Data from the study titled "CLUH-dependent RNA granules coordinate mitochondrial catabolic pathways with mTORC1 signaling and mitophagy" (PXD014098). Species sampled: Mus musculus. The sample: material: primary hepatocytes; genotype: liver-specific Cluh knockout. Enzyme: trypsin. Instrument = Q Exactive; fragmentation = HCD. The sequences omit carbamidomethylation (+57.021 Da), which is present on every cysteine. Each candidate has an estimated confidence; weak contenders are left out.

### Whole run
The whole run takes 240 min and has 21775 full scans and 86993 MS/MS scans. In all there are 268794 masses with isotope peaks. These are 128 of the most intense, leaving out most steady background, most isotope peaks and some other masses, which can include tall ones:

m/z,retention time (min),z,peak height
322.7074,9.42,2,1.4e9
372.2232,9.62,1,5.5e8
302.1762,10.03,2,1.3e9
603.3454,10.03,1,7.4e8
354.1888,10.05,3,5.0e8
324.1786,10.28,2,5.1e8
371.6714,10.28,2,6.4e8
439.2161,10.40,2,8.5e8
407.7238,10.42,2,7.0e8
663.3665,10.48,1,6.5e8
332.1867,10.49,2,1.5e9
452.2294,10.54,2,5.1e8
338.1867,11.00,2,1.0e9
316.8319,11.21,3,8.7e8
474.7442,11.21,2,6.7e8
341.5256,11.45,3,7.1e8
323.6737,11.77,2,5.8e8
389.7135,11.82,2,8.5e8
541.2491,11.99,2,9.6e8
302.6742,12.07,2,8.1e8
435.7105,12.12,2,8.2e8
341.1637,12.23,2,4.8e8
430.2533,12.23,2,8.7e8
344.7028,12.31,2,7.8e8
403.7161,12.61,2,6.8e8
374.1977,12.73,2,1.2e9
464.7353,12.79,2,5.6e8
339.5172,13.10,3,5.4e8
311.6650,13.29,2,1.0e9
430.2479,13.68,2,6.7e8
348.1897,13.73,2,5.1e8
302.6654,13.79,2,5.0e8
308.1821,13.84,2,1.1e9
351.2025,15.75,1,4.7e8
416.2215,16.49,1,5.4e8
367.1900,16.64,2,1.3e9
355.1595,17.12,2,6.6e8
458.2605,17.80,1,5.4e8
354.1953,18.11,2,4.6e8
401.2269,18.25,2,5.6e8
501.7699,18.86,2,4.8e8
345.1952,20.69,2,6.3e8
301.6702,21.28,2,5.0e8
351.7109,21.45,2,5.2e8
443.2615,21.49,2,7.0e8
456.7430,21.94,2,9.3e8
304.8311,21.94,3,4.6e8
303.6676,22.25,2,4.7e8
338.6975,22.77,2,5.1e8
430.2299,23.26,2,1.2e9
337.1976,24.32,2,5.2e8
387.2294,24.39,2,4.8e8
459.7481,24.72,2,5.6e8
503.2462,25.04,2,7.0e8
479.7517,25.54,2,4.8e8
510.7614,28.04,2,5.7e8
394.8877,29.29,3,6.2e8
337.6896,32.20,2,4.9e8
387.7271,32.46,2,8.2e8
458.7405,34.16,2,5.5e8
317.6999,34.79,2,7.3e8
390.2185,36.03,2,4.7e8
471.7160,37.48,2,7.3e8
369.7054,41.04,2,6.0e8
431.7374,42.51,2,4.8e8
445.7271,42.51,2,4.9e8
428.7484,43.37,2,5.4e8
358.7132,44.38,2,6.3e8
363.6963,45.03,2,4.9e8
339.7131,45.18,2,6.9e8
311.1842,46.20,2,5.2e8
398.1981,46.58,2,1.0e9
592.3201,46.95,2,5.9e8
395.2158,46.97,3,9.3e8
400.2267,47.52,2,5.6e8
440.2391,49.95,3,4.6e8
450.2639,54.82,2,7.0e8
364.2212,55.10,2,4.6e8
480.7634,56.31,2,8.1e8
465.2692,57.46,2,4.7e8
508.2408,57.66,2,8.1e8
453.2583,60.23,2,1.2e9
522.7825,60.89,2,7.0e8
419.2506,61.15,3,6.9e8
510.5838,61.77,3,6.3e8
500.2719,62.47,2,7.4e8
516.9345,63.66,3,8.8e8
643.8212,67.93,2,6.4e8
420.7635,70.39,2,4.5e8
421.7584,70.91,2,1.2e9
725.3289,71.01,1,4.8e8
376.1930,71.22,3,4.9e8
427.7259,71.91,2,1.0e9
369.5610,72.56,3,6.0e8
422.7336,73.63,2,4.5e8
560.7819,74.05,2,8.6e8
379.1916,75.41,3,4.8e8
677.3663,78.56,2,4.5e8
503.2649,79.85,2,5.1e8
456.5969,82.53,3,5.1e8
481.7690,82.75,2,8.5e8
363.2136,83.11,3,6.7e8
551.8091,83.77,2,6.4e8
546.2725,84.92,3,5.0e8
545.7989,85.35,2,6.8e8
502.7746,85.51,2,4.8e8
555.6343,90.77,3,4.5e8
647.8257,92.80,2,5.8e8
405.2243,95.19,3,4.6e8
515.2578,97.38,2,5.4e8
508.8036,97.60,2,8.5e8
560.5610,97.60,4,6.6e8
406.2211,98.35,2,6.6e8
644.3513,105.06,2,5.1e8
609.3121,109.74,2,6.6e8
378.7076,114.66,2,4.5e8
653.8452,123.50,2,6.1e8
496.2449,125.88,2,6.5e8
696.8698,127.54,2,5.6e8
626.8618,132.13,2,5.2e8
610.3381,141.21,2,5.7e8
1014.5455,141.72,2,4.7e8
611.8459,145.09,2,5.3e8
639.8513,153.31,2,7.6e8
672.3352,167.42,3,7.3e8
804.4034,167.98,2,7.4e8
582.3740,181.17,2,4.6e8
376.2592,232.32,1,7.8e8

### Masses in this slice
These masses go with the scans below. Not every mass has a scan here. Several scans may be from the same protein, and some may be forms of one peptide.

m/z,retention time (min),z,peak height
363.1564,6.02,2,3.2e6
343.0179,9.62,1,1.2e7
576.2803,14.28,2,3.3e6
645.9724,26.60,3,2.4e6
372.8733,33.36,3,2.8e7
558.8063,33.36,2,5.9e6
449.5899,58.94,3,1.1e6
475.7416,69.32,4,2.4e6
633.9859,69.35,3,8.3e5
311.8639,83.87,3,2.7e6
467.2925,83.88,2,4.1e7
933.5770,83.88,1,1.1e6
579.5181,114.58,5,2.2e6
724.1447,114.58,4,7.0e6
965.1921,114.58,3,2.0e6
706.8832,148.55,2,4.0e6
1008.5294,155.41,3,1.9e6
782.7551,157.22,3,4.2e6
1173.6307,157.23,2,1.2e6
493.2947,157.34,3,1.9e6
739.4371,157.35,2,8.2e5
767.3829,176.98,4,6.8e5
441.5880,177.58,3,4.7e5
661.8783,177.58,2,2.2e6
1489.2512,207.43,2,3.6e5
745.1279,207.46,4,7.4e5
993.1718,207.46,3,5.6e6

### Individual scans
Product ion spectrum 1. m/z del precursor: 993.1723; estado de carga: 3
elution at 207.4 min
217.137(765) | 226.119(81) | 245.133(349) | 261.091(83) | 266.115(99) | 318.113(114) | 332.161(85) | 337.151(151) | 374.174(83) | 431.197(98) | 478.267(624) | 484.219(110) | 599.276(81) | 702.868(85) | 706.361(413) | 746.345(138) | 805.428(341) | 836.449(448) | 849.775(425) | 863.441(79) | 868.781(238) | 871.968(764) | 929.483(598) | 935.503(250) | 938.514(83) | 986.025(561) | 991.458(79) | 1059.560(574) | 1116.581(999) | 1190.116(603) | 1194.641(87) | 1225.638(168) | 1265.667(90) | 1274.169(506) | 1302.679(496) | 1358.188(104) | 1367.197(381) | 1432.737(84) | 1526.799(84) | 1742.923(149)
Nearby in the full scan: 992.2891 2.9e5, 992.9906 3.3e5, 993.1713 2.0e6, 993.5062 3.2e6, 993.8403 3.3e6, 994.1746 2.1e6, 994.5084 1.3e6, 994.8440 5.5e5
Proposed peptides:
  IMEGPAFNFLDAPAVRVTGADVPMPYAK, 0.99
Explained peaks: {"a_2": 217.137, "internal GPA": 226.119, "b_2": 245.133, "internal ME": 261.091, "internal MEG": 318.113, "internal PYA": 332.161, "b_3": 374.174, "b_4": 431.197, "y_4": 478.267, "y_13²⁺": 702.868, "y_6": 706.361, "y_7": 805.428, "y_16²⁺": 836.449, "y_25³⁺": 868.781, "y_17²⁺": 871.968, "y_18²⁺": 929.483, "y_19²⁺": 986.025, "y_20²⁺": 1059.560, "y_21²⁺": 1116.581, "y_22²⁺": 1190.116, "y_23²⁺": 1225.638, "y_24²⁺": 1274.169, "y_25²⁺": 1302.679, "y_26-H2O²⁺": 1358.188, "y_26²⁺": 1367.197, "y_17": 1742.923}

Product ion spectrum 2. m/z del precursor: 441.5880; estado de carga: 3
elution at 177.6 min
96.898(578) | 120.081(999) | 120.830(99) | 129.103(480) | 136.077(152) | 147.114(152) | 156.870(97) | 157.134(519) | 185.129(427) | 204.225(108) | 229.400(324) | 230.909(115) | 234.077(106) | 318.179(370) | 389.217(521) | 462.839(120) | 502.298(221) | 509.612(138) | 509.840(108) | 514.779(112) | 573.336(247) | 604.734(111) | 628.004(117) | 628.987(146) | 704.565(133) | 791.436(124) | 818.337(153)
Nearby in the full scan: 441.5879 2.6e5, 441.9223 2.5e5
Proposed peptides:
  ALLAYAFALAGNK, 0.99
Explained peaks: {"immonium F": 120.081, "y_1-H2O": 129.103, "immonium Y": 136.077, "y_1": 147.114, "a_2": 157.134, "b_2": 185.129, "y_3": 318.179, "y_4": 389.217, "y_5": 502.298, "y_6": 573.336, "y_8": 791.436}

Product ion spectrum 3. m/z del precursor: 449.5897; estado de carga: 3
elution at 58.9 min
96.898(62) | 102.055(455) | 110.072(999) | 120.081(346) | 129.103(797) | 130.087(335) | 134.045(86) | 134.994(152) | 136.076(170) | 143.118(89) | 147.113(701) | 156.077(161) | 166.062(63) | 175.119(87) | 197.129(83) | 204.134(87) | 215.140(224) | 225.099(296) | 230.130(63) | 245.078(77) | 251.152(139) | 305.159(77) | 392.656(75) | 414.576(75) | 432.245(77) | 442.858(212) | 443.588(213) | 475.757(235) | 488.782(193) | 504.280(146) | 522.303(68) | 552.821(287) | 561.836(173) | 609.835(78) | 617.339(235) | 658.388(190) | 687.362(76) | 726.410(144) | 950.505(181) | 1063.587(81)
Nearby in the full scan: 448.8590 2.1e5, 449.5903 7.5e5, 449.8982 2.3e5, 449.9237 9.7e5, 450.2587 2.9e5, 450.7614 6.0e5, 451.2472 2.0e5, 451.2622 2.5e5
Proposed peptides:
  SHVRELLDLHK, 0.99
Explained peaks: {"immonium E": 102.055, "immonium H": 110.072, "y_1-H2O": 129.103, "y_1-NH3": 130.087, "y_1": 147.113, "b_2": 225.099, "internal LH": 251.152, "b_5²⁺": 305.159, "precursor-H2O³⁺": 443.588, "b_8²⁺": 475.757, "y_9²⁺": 561.836, "b_8": 950.505, "b_9": 1063.587}

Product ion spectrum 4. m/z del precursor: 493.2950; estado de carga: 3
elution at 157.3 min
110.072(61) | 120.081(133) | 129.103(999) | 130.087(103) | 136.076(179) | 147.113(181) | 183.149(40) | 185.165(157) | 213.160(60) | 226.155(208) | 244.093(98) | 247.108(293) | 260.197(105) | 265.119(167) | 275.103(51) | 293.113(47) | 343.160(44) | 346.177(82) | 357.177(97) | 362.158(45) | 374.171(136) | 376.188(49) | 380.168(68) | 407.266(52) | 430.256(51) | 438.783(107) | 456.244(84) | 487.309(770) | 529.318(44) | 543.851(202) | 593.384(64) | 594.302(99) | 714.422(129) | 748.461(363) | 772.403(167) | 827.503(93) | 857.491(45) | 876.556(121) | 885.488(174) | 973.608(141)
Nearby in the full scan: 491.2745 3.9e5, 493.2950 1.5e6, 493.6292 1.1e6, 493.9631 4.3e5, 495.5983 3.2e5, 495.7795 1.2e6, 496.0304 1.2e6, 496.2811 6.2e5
Proposed peptides:
  EYVLPKFEVIIK, 0.99
Explained peaks: {"immonium F": 120.081, "y_1-H2O": 129.103, "y_1-NH3": 130.087, "immonium Y": 136.076, "y_1": 147.113, "internal VL-CO": 185.165, "internal VL": 213.160, "internal PK": 226.155, "y_2": 260.197, "a_2": 265.119, "b_2-H2O": 275.103, "b_2": 293.113, "b_3-H2O": 374.171, "internal FEV": 376.188, "y_7²⁺": 438.783, "y_8²⁺": 487.309, "y_9²⁺": 543.851, "y_10²⁺": 593.384, "internal PKFEVI": 714.422, "y_6": 748.461, "y_7": 876.556, "y_8": 973.608}

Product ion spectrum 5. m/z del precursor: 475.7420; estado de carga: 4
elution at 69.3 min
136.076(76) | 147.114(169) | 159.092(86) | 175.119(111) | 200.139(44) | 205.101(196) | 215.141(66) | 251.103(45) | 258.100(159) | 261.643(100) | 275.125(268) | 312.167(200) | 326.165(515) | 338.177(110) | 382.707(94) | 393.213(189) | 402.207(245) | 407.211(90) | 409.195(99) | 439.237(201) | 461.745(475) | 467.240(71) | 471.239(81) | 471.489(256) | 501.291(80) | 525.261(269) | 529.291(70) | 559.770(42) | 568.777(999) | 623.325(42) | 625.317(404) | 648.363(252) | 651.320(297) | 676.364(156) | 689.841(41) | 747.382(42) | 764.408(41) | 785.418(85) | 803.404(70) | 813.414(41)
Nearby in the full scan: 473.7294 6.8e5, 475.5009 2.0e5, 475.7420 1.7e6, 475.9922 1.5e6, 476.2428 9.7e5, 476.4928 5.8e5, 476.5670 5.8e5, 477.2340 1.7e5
Proposed peptides:
  HRDLELSGDRSWSVSR, 0.90
Explained peaks: {"immonium W": 159.092, "y_1": 175.119, "b_3²⁺": 205.101, "b_4²⁺": 261.643, "b_5²⁺": 326.165, "b_6²⁺": 382.707, "b_3": 409.195, "y_7²⁺": 439.237, "precursor-H2O⁴⁺": 471.239, "precursor-NH3⁴⁺": 471.489, "y_9²⁺": 525.261, "y_10-H2O²⁺": 559.770, "y_10²⁺": 568.777, "a_5": 623.325, "y_11²⁺": 625.317, "b_5": 651.320, "y_12²⁺": 689.841, "b_6-NH3": 747.382, "b_6": 764.408}

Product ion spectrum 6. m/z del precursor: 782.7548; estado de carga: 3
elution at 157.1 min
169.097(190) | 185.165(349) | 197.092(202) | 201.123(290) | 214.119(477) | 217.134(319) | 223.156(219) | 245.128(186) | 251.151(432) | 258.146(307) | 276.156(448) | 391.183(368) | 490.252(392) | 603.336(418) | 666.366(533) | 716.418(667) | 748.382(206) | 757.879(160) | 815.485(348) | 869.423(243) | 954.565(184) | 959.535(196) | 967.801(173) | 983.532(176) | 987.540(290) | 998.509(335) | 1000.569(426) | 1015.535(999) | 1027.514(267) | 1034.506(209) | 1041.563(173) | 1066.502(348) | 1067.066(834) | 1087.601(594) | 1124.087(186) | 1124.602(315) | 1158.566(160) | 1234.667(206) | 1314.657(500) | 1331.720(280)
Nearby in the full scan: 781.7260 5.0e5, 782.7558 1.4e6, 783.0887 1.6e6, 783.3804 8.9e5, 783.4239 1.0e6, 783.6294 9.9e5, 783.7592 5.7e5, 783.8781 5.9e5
Proposed peptides:
  VNTNYRPGLPFSGQVLLVDEK, 0.99
Explained peaks: {"b_2-NH3": 197.092, "b_2": 214.119, "internal PF-CO": 217.134, "internal PF": 245.128, "y_2-H2O": 258.146, "y_2": 276.156, "y_3": 391.183, "y_4": 490.252, "y_5": 603.336, "y_12²⁺": 666.366, "y_6": 716.418, "b_6": 748.382, "b_14-NH3²⁺": 757.879, "y_7": 815.485, "y_17²⁺": 959.535, "y_9-NH3": 983.532, "a_9": 987.540, "b_9-NH3": 998.509, "y_9": 1000.569, "b_9": 1015.535, "y_19²⁺": 1067.066, "y_10": 1087.601, "y_20²⁺": 1124.087, "y_11": 1234.667, "y_12": 1331.720}

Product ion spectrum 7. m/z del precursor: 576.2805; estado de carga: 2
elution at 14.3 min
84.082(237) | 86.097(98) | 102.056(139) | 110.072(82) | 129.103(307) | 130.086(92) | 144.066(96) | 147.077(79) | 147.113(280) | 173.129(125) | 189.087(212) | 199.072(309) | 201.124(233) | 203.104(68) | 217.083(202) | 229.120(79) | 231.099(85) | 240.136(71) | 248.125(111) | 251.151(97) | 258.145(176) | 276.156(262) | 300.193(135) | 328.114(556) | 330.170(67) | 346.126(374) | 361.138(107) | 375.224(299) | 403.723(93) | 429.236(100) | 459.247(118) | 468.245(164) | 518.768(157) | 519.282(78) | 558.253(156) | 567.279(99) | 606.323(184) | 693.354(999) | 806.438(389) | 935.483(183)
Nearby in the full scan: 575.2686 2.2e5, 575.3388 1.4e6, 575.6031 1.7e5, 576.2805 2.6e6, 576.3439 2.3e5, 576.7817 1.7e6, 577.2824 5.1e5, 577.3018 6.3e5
Proposed peptides:
  DTEISSTRDK, 0.99
Explained peaks: {"immonium K-NH3": 84.082, "immonium L/I": 86.097, "immonium E": 102.056, "y_1-H2O": 129.103, "y_1-NH3": 130.086, "y_1": 147.113, "internal IS-CO": 173.129, "a_2": 189.087, "b_2-H2O": 199.072, "internal IS": 201.124, "internal TE-CO": 203.104, "b_2": 217.083, "internal TE": 231.099, "b_3-H2O": 328.114, "internal EIS": 330.170, "b_3": 346.126, "y_7²⁺": 403.723, "y_8²⁺": 468.245, "y_9²⁺": 518.768, "precursor-H2O²⁺": 567.279, "y_5": 606.323, "y_6": 693.354, "y_7": 806.438, "y_8": 935.483}

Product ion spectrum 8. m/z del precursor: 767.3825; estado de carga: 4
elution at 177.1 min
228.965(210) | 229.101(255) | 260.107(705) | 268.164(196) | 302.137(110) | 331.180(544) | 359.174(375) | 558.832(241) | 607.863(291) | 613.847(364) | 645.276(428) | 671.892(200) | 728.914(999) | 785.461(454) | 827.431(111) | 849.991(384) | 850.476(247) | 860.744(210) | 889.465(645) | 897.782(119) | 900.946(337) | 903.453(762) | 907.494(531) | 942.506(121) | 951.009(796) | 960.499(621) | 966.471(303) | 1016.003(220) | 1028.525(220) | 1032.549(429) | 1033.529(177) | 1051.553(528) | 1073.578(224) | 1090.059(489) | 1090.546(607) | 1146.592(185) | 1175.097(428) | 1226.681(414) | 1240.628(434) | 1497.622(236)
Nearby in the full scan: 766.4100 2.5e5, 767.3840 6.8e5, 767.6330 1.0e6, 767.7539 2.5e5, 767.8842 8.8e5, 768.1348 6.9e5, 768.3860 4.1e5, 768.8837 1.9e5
Proposed peptides:
  AMGVPMMGLDYSDEINQVVEVRETVRK, 0.99
Explained peaks: {"internal PM": 229.101, "b_3": 260.107, "a_4": 331.180, "b_4": 359.174, "y_10²⁺": 607.863, "internal PMMGLD": 645.276, "y_11²⁺": 671.892, "y_12²⁺": 728.914, "y_13²⁺": 785.461, "y_21³⁺": 827.431, "y_14²⁺": 849.991, "y_23³⁺": 903.453, "y_15²⁺": 907.494, "y_16-NH3²⁺": 942.506, "y_16²⁺": 951.009, "y_17²⁺": 1032.549, "y_18²⁺": 1090.059, "y_19²⁺": 1146.592, "y_20²⁺": 1175.097, "y_21²⁺": 1240.628, "b_14": 1497.622}

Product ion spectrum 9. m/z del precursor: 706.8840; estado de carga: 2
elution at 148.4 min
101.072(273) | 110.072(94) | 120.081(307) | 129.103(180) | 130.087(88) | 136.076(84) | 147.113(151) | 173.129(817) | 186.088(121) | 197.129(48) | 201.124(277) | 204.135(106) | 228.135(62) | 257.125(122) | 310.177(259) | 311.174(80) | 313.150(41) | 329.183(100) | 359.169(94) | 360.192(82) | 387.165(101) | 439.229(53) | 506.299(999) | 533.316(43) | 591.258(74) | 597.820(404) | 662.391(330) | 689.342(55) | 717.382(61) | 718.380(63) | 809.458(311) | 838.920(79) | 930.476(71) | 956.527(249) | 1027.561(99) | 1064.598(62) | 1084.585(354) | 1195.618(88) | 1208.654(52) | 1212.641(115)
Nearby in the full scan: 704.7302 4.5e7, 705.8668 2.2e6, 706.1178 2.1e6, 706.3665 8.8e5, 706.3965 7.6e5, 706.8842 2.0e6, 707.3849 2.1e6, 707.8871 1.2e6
Proposed peptides:
  TVQGAFFGVPVYK, 0.99
Explained peaks: {"immonium Q": 101.072, "immonium F": 120.081, "y_1-H2O": 129.103, "y_1-NH3": 130.087, "immonium Y": 136.076, "y_1": 147.113, "a_2": 173.129, "internal QG": 186.088, "internal VP": 197.129, "b_2": 201.124, "internal VQ": 228.135, "internal QGA": 257.125, "y_2": 310.177, "b_3-H2O": 311.174, "b_3": 329.183, "internal PVY": 360.192, "b_5-H2O": 439.229, "y_4": 506.299, "y_6": 662.391, "y_7": 809.458, "y_8": 956.527, "y_9": 1027.561, "y_10": 1084.585, "y_11-NH3": 1195.618, "y_11": 1212.641}

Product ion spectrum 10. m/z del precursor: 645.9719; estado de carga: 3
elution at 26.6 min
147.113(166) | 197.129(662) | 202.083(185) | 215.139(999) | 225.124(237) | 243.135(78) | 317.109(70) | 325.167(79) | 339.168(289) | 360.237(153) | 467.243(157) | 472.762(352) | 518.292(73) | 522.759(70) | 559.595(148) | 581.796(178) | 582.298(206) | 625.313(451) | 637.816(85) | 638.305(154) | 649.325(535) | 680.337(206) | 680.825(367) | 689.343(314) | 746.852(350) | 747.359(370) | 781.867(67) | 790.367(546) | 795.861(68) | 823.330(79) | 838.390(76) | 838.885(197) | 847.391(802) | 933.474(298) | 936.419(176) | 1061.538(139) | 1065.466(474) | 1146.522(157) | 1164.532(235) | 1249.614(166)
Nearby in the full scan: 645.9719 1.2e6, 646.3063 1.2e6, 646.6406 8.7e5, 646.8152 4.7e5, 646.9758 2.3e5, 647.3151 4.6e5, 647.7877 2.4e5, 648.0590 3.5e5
Proposed peptides:
  EINSDQSTQGNISSDRGK, 0.99
Explained peaks: {"y_1": 147.113, "internal NS": 202.083, "a_2": 215.139, "b_2-H2O": 225.124, "b_2": 243.135, "internal NSD": 317.109, "y_6²⁺": 325.167, "b_3-H2O": 339.168, "y_3": 360.237, "y_9²⁺": 467.243, "y_10-NH3²⁺": 522.759, "y_11²⁺": 581.796, "y_11²⁺+i": 582.298, "y_12²⁺": 625.313, "y_6": 649.325, "y_13-H2O²⁺": 680.337, "y_13-NH3²⁺": 680.825, "y_13²⁺": 689.343, "y_14²⁺": 746.852, "y_14²⁺+i": 747.359, "y_15-NH3²⁺": 781.867, "y_15²⁺": 790.367, "y_16-H2O²⁺": 838.390, "y_16-NH3²⁺": 838.885, "y_16²⁺": 847.391, "y_9": 933.474, "y_10": 1061.538, "y_12": 1249.614}

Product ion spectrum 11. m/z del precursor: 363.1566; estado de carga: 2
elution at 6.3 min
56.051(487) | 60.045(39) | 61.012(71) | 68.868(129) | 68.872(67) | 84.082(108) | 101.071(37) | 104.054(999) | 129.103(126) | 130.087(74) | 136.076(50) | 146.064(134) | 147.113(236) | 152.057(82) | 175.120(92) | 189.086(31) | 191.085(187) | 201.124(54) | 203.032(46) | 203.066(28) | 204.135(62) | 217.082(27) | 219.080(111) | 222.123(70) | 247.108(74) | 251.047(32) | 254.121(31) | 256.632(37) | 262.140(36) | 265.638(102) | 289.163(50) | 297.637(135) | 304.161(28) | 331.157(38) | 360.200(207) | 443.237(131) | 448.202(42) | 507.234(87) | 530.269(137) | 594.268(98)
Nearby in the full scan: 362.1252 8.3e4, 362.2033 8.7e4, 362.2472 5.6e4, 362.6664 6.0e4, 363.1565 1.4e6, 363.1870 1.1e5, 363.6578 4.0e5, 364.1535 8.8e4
Proposed peptides: no peptide assigned

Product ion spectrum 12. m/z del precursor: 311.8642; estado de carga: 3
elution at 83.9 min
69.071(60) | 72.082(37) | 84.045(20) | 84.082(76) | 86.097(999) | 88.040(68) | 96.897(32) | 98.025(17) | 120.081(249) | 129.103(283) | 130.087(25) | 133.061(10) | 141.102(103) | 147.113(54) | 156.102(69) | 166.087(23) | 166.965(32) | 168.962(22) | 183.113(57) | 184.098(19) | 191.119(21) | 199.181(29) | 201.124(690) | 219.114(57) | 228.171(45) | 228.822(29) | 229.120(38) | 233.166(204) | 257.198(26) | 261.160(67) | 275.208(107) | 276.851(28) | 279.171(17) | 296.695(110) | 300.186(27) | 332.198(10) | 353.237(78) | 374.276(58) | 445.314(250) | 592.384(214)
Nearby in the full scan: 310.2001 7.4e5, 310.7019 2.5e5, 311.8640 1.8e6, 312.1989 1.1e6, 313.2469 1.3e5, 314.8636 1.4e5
Proposed peptides:
  DIIFAVKK, 0.99
Explained peaks: {"immonium V": 72.082, "immonium K-NH3": 84.082, "immonium L/I": 86.097, "a_1": 88.040, "immonium F": 120.081, "y_1-H2O": 129.103, "y_1-NH3": 130.087, "y_1": 147.113, "internal FA-CO": 191.119, "a_2": 201.124, "internal FA": 219.114, "internal VK": 228.171, "b_2": 229.120, "internal IF-CO": 233.166, "y_2-H2O": 257.198, "internal IF": 261.160, "y_2": 275.208, "y_5²⁺": 296.695, "internal IFA": 332.198, "y_6²⁺": 353.237, "y_3": 374.276, "y_4": 445.314, "y_5": 592.384}

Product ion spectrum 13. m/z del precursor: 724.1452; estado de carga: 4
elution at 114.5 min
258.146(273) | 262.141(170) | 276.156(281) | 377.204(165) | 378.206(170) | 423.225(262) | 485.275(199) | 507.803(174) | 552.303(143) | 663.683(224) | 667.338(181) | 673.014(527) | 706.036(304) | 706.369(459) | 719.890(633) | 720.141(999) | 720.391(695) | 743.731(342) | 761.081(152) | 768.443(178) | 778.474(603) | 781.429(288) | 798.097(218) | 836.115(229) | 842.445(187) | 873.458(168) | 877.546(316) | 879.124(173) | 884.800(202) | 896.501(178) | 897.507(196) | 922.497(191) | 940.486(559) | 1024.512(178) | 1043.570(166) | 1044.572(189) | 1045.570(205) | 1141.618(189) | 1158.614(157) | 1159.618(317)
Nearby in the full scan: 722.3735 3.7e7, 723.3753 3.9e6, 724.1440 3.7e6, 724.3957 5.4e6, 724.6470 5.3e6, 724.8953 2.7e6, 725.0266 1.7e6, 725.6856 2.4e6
Proposed peptides:
  KLQDQPNIQRTEVNTNHVLIYIEK, 0.90
Explained peaks: {"y_2-H2O": 258.146, "y_2": 276.156, "b_4": 485.275, "y_8²⁺": 507.803, "y_4": 552.303, "b_17³⁺": 673.014, "b_18³⁺": 706.036, "b_18³⁺+i": 706.369, "precursor-NH3⁴⁺": 719.890, "precursor-NH3⁴⁺+i": 720.141, "precursor-NH3⁴⁺+2i": 720.391, "b_19³⁺": 743.731, "y_19³⁺": 761.081, "y_6": 778.474, "b_20³⁺": 781.429, "y_7": 877.546, "y_22³⁺": 884.800, "y_23³⁺": 922.497, "b_16²⁺": 940.486}

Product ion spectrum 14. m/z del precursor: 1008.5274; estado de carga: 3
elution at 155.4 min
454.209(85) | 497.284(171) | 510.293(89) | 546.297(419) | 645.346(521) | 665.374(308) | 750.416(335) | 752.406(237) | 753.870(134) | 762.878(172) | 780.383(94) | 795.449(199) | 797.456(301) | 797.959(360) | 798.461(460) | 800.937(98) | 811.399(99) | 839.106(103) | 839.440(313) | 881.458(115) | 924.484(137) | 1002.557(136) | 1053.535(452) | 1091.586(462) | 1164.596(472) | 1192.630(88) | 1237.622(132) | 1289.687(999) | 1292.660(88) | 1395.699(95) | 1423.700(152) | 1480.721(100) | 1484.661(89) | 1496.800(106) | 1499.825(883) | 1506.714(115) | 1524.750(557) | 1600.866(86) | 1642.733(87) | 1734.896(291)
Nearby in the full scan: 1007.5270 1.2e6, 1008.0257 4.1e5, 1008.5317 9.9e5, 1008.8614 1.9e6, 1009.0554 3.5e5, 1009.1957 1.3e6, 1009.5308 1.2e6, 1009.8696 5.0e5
Proposed peptides:
  GRVQSPAVEEPSWTPLPTPLESPAPPAGR, 0.99
Explained peaks: {"y_5": 497.284, "y_11²⁺": 546.297, "y_13²⁺": 645.346, "y_7": 665.374, "y_15²⁺": 750.416, "y_8": 752.406, "b_14-H2O²⁺": 753.870, "b_14²⁺": 762.878, "b_8": 795.449, "y_16²⁺": 800.937, "b_15²⁺": 811.399, "y_9": 881.458, "b_9": 924.484, "b_10": 1053.535, "y_11": 1091.586, "y_22²⁺": 1164.596, "y_12": 1192.630, "b_12": 1237.622, "y_13": 1289.687, "a_13": 1395.699, "b_13": 1423.700, "y_15": 1499.825, "b_14": 1524.750, "y_16": 1600.866, "b_16": 1734.896}

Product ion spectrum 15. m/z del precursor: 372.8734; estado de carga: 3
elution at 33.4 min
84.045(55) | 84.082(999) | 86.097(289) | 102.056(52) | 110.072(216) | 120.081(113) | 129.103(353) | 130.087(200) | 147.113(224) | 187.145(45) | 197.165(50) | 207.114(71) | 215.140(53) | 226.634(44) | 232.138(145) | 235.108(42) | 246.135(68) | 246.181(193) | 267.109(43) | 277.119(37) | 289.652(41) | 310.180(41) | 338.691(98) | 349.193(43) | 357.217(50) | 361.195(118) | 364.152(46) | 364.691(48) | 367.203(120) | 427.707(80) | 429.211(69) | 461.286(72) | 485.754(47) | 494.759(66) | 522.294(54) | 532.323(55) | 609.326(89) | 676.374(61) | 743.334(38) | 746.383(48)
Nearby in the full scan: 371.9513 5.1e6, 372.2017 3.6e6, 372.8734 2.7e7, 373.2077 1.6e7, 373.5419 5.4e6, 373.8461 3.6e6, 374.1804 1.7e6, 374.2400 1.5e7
Proposed peptides:
  KIEHSFEVK, 0.99
Explained peaks: {"immonium E-H2O": 84.045, "immonium K-NH3": 84.082, "immonium L/I": 86.097, "immonium E": 102.056, "immonium H": 110.072, "immonium F": 120.081, "y_1-H2O": 129.103, "y_1-NH3": 130.087, "y_1": 147.113, "internal SF-CO": 207.114, "internal SF": 235.108, "b_4-NH3²⁺": 246.135, "y_2": 246.181, "internal EH": 267.109, "internal FE": 277.119, "b_5-NH3²⁺": 289.652, "y_3-H2O": 357.217, "internal SFE": 364.152, "y_6-H2O²⁺": 364.691, "b_7-NH3²⁺": 427.707, "y_7-H2O²⁺": 429.211, "b_8²⁺": 485.754, "y_8²⁺": 494.759, "y_4": 522.294, "y_5": 609.326, "y_6": 746.383}

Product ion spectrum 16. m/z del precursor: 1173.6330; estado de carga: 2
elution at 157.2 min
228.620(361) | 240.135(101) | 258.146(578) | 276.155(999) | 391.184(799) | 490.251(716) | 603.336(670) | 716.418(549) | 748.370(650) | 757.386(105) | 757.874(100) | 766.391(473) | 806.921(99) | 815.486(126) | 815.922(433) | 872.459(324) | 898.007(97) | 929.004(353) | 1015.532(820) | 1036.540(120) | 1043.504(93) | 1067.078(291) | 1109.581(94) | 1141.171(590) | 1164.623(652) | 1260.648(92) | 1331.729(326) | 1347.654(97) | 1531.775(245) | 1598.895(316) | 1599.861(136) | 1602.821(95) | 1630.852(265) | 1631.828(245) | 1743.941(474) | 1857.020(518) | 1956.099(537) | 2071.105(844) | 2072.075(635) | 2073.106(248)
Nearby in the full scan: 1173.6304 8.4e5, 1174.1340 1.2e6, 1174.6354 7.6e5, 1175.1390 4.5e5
Same neutral mass as scan 6, in a different charge state and at about the same time. Shared peaks include scan 6's y_2, y_3, y_4, y_5, y_6, y_7, y_12 and y_19²⁺.
Proposed peptides:
  VNTNYRPGLPFSGQVLLVDEK, 0.90
Explained peaks: {"y_2-H2O": 258.146, "y_2": 276.155, "y_3": 391.184, "y_4": 490.251, "y_5": 603.336, "y_6": 716.418, "b_6": 748.370, "b_14-H2O²⁺": 757.386, "b_14-NH3²⁺": 757.874, "b_14²⁺": 766.391, "b_15-H2O²⁺": 806.921, "y_7": 815.486, "b_15²⁺": 815.922, "b_16²⁺": 872.459, "b_17²⁺": 929.004, "b_9": 1015.532, "y_19²⁺": 1067.078, "precursor-H2O²⁺": 1164.623, "y_12": 1331.729, "b_14": 1531.775, "y_15": 1598.895, "b_15": 1630.852, "b_16": 1743.941, "b_17": 1857.020, "b_18": 1956.099, "b_19": 2071.105}

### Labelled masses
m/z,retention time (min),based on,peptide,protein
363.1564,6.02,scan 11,not assigned,-
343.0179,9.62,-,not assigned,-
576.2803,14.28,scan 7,DTEISSTRDK,Slmap
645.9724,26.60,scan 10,EINSDQSTQGNISSDRGK,Pds5a
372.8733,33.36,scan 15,KIEHSFEVK,Pzp
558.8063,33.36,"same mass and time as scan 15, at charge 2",KIEHSFEVK,Pzp
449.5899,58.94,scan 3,SHVRELLDLHK,Pds5a
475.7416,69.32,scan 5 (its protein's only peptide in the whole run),HRDLELSGDRSWSVSR,Herpud1 (rests on one peptide)
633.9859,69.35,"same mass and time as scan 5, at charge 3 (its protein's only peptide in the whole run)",HRDLELSGDRSWSVSR,Herpud1 (rests on one peptide)
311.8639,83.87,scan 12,DIIFAVKK,Pdhb
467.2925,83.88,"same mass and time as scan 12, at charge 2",DIIFAVKK,Pdhb
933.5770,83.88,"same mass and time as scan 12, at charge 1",DIIFAVKK,Pdhb
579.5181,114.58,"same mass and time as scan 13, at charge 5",KLQDQPNIQRTEVNTNHVLIYIEK,Pzp
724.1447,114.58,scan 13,KLQDQPNIQRTEVNTNHVLIYIEK,Pzp
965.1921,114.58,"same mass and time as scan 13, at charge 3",KLQDQPNIQRTEVNTNHVLIYIEK,Pzp
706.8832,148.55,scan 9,TVQGAFFGVPVYK,Pzp
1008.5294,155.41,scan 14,GRVQSPAVEEPSWTPLPTPLESPAPPAGR,Nags
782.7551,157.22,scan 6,VNTNYRPGLPFSGQVLLVDEK,Pzp
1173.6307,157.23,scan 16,VNTNYRPGLPFSGQVLLVDEK,Pzp
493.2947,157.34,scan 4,EYVLPKFEVIIK,Pzp
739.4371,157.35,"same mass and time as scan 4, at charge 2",EYVLPKFEVIIK,Pzp
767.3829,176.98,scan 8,AMGVPMMGLDYSDEINQVVEVRETVRK,Pzp
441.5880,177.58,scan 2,ALLAYAFALAGNK,Pzp
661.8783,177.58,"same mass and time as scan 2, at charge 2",ALLAYAFALAGNK,Pzp
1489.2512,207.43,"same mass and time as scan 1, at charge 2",IMEGPAFNFLDAPAVRVTGADVPMPYAK,Pdhb
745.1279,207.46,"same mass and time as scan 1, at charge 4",IMEGPAFNFLDAPAVRVTGADVPMPYAK,Pdhb
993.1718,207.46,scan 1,IMEGPAFNFLDAPAVRVTGADVPMPYAK,Pdhb

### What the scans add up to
- Scans 1 and 12: 2 peptides of Pyruvate dehydrogenase E1 component subunit beta, mitochondrial (Pdhb, Q9D051). These scans cover residues 309-336 and 348-355 of its 359 residues.
- Scans 2, 4, 6, 8, 9, 13, 15 and 16: 7 peptides of Pregnancy zone protein (Pzp, Q61838). These scans cover residues 212-232, 354-374, 625-637, 719-745, 1160-1172 and 1417-1440 of its 1495 residues.
- Scans 3 and 10: 2 peptides of Sister chromatid cohesion protein PDS5 homolog A (Pds5a, Q6A026). These scans cover residues 513-523 and 1219-1236 of its 1332 residues.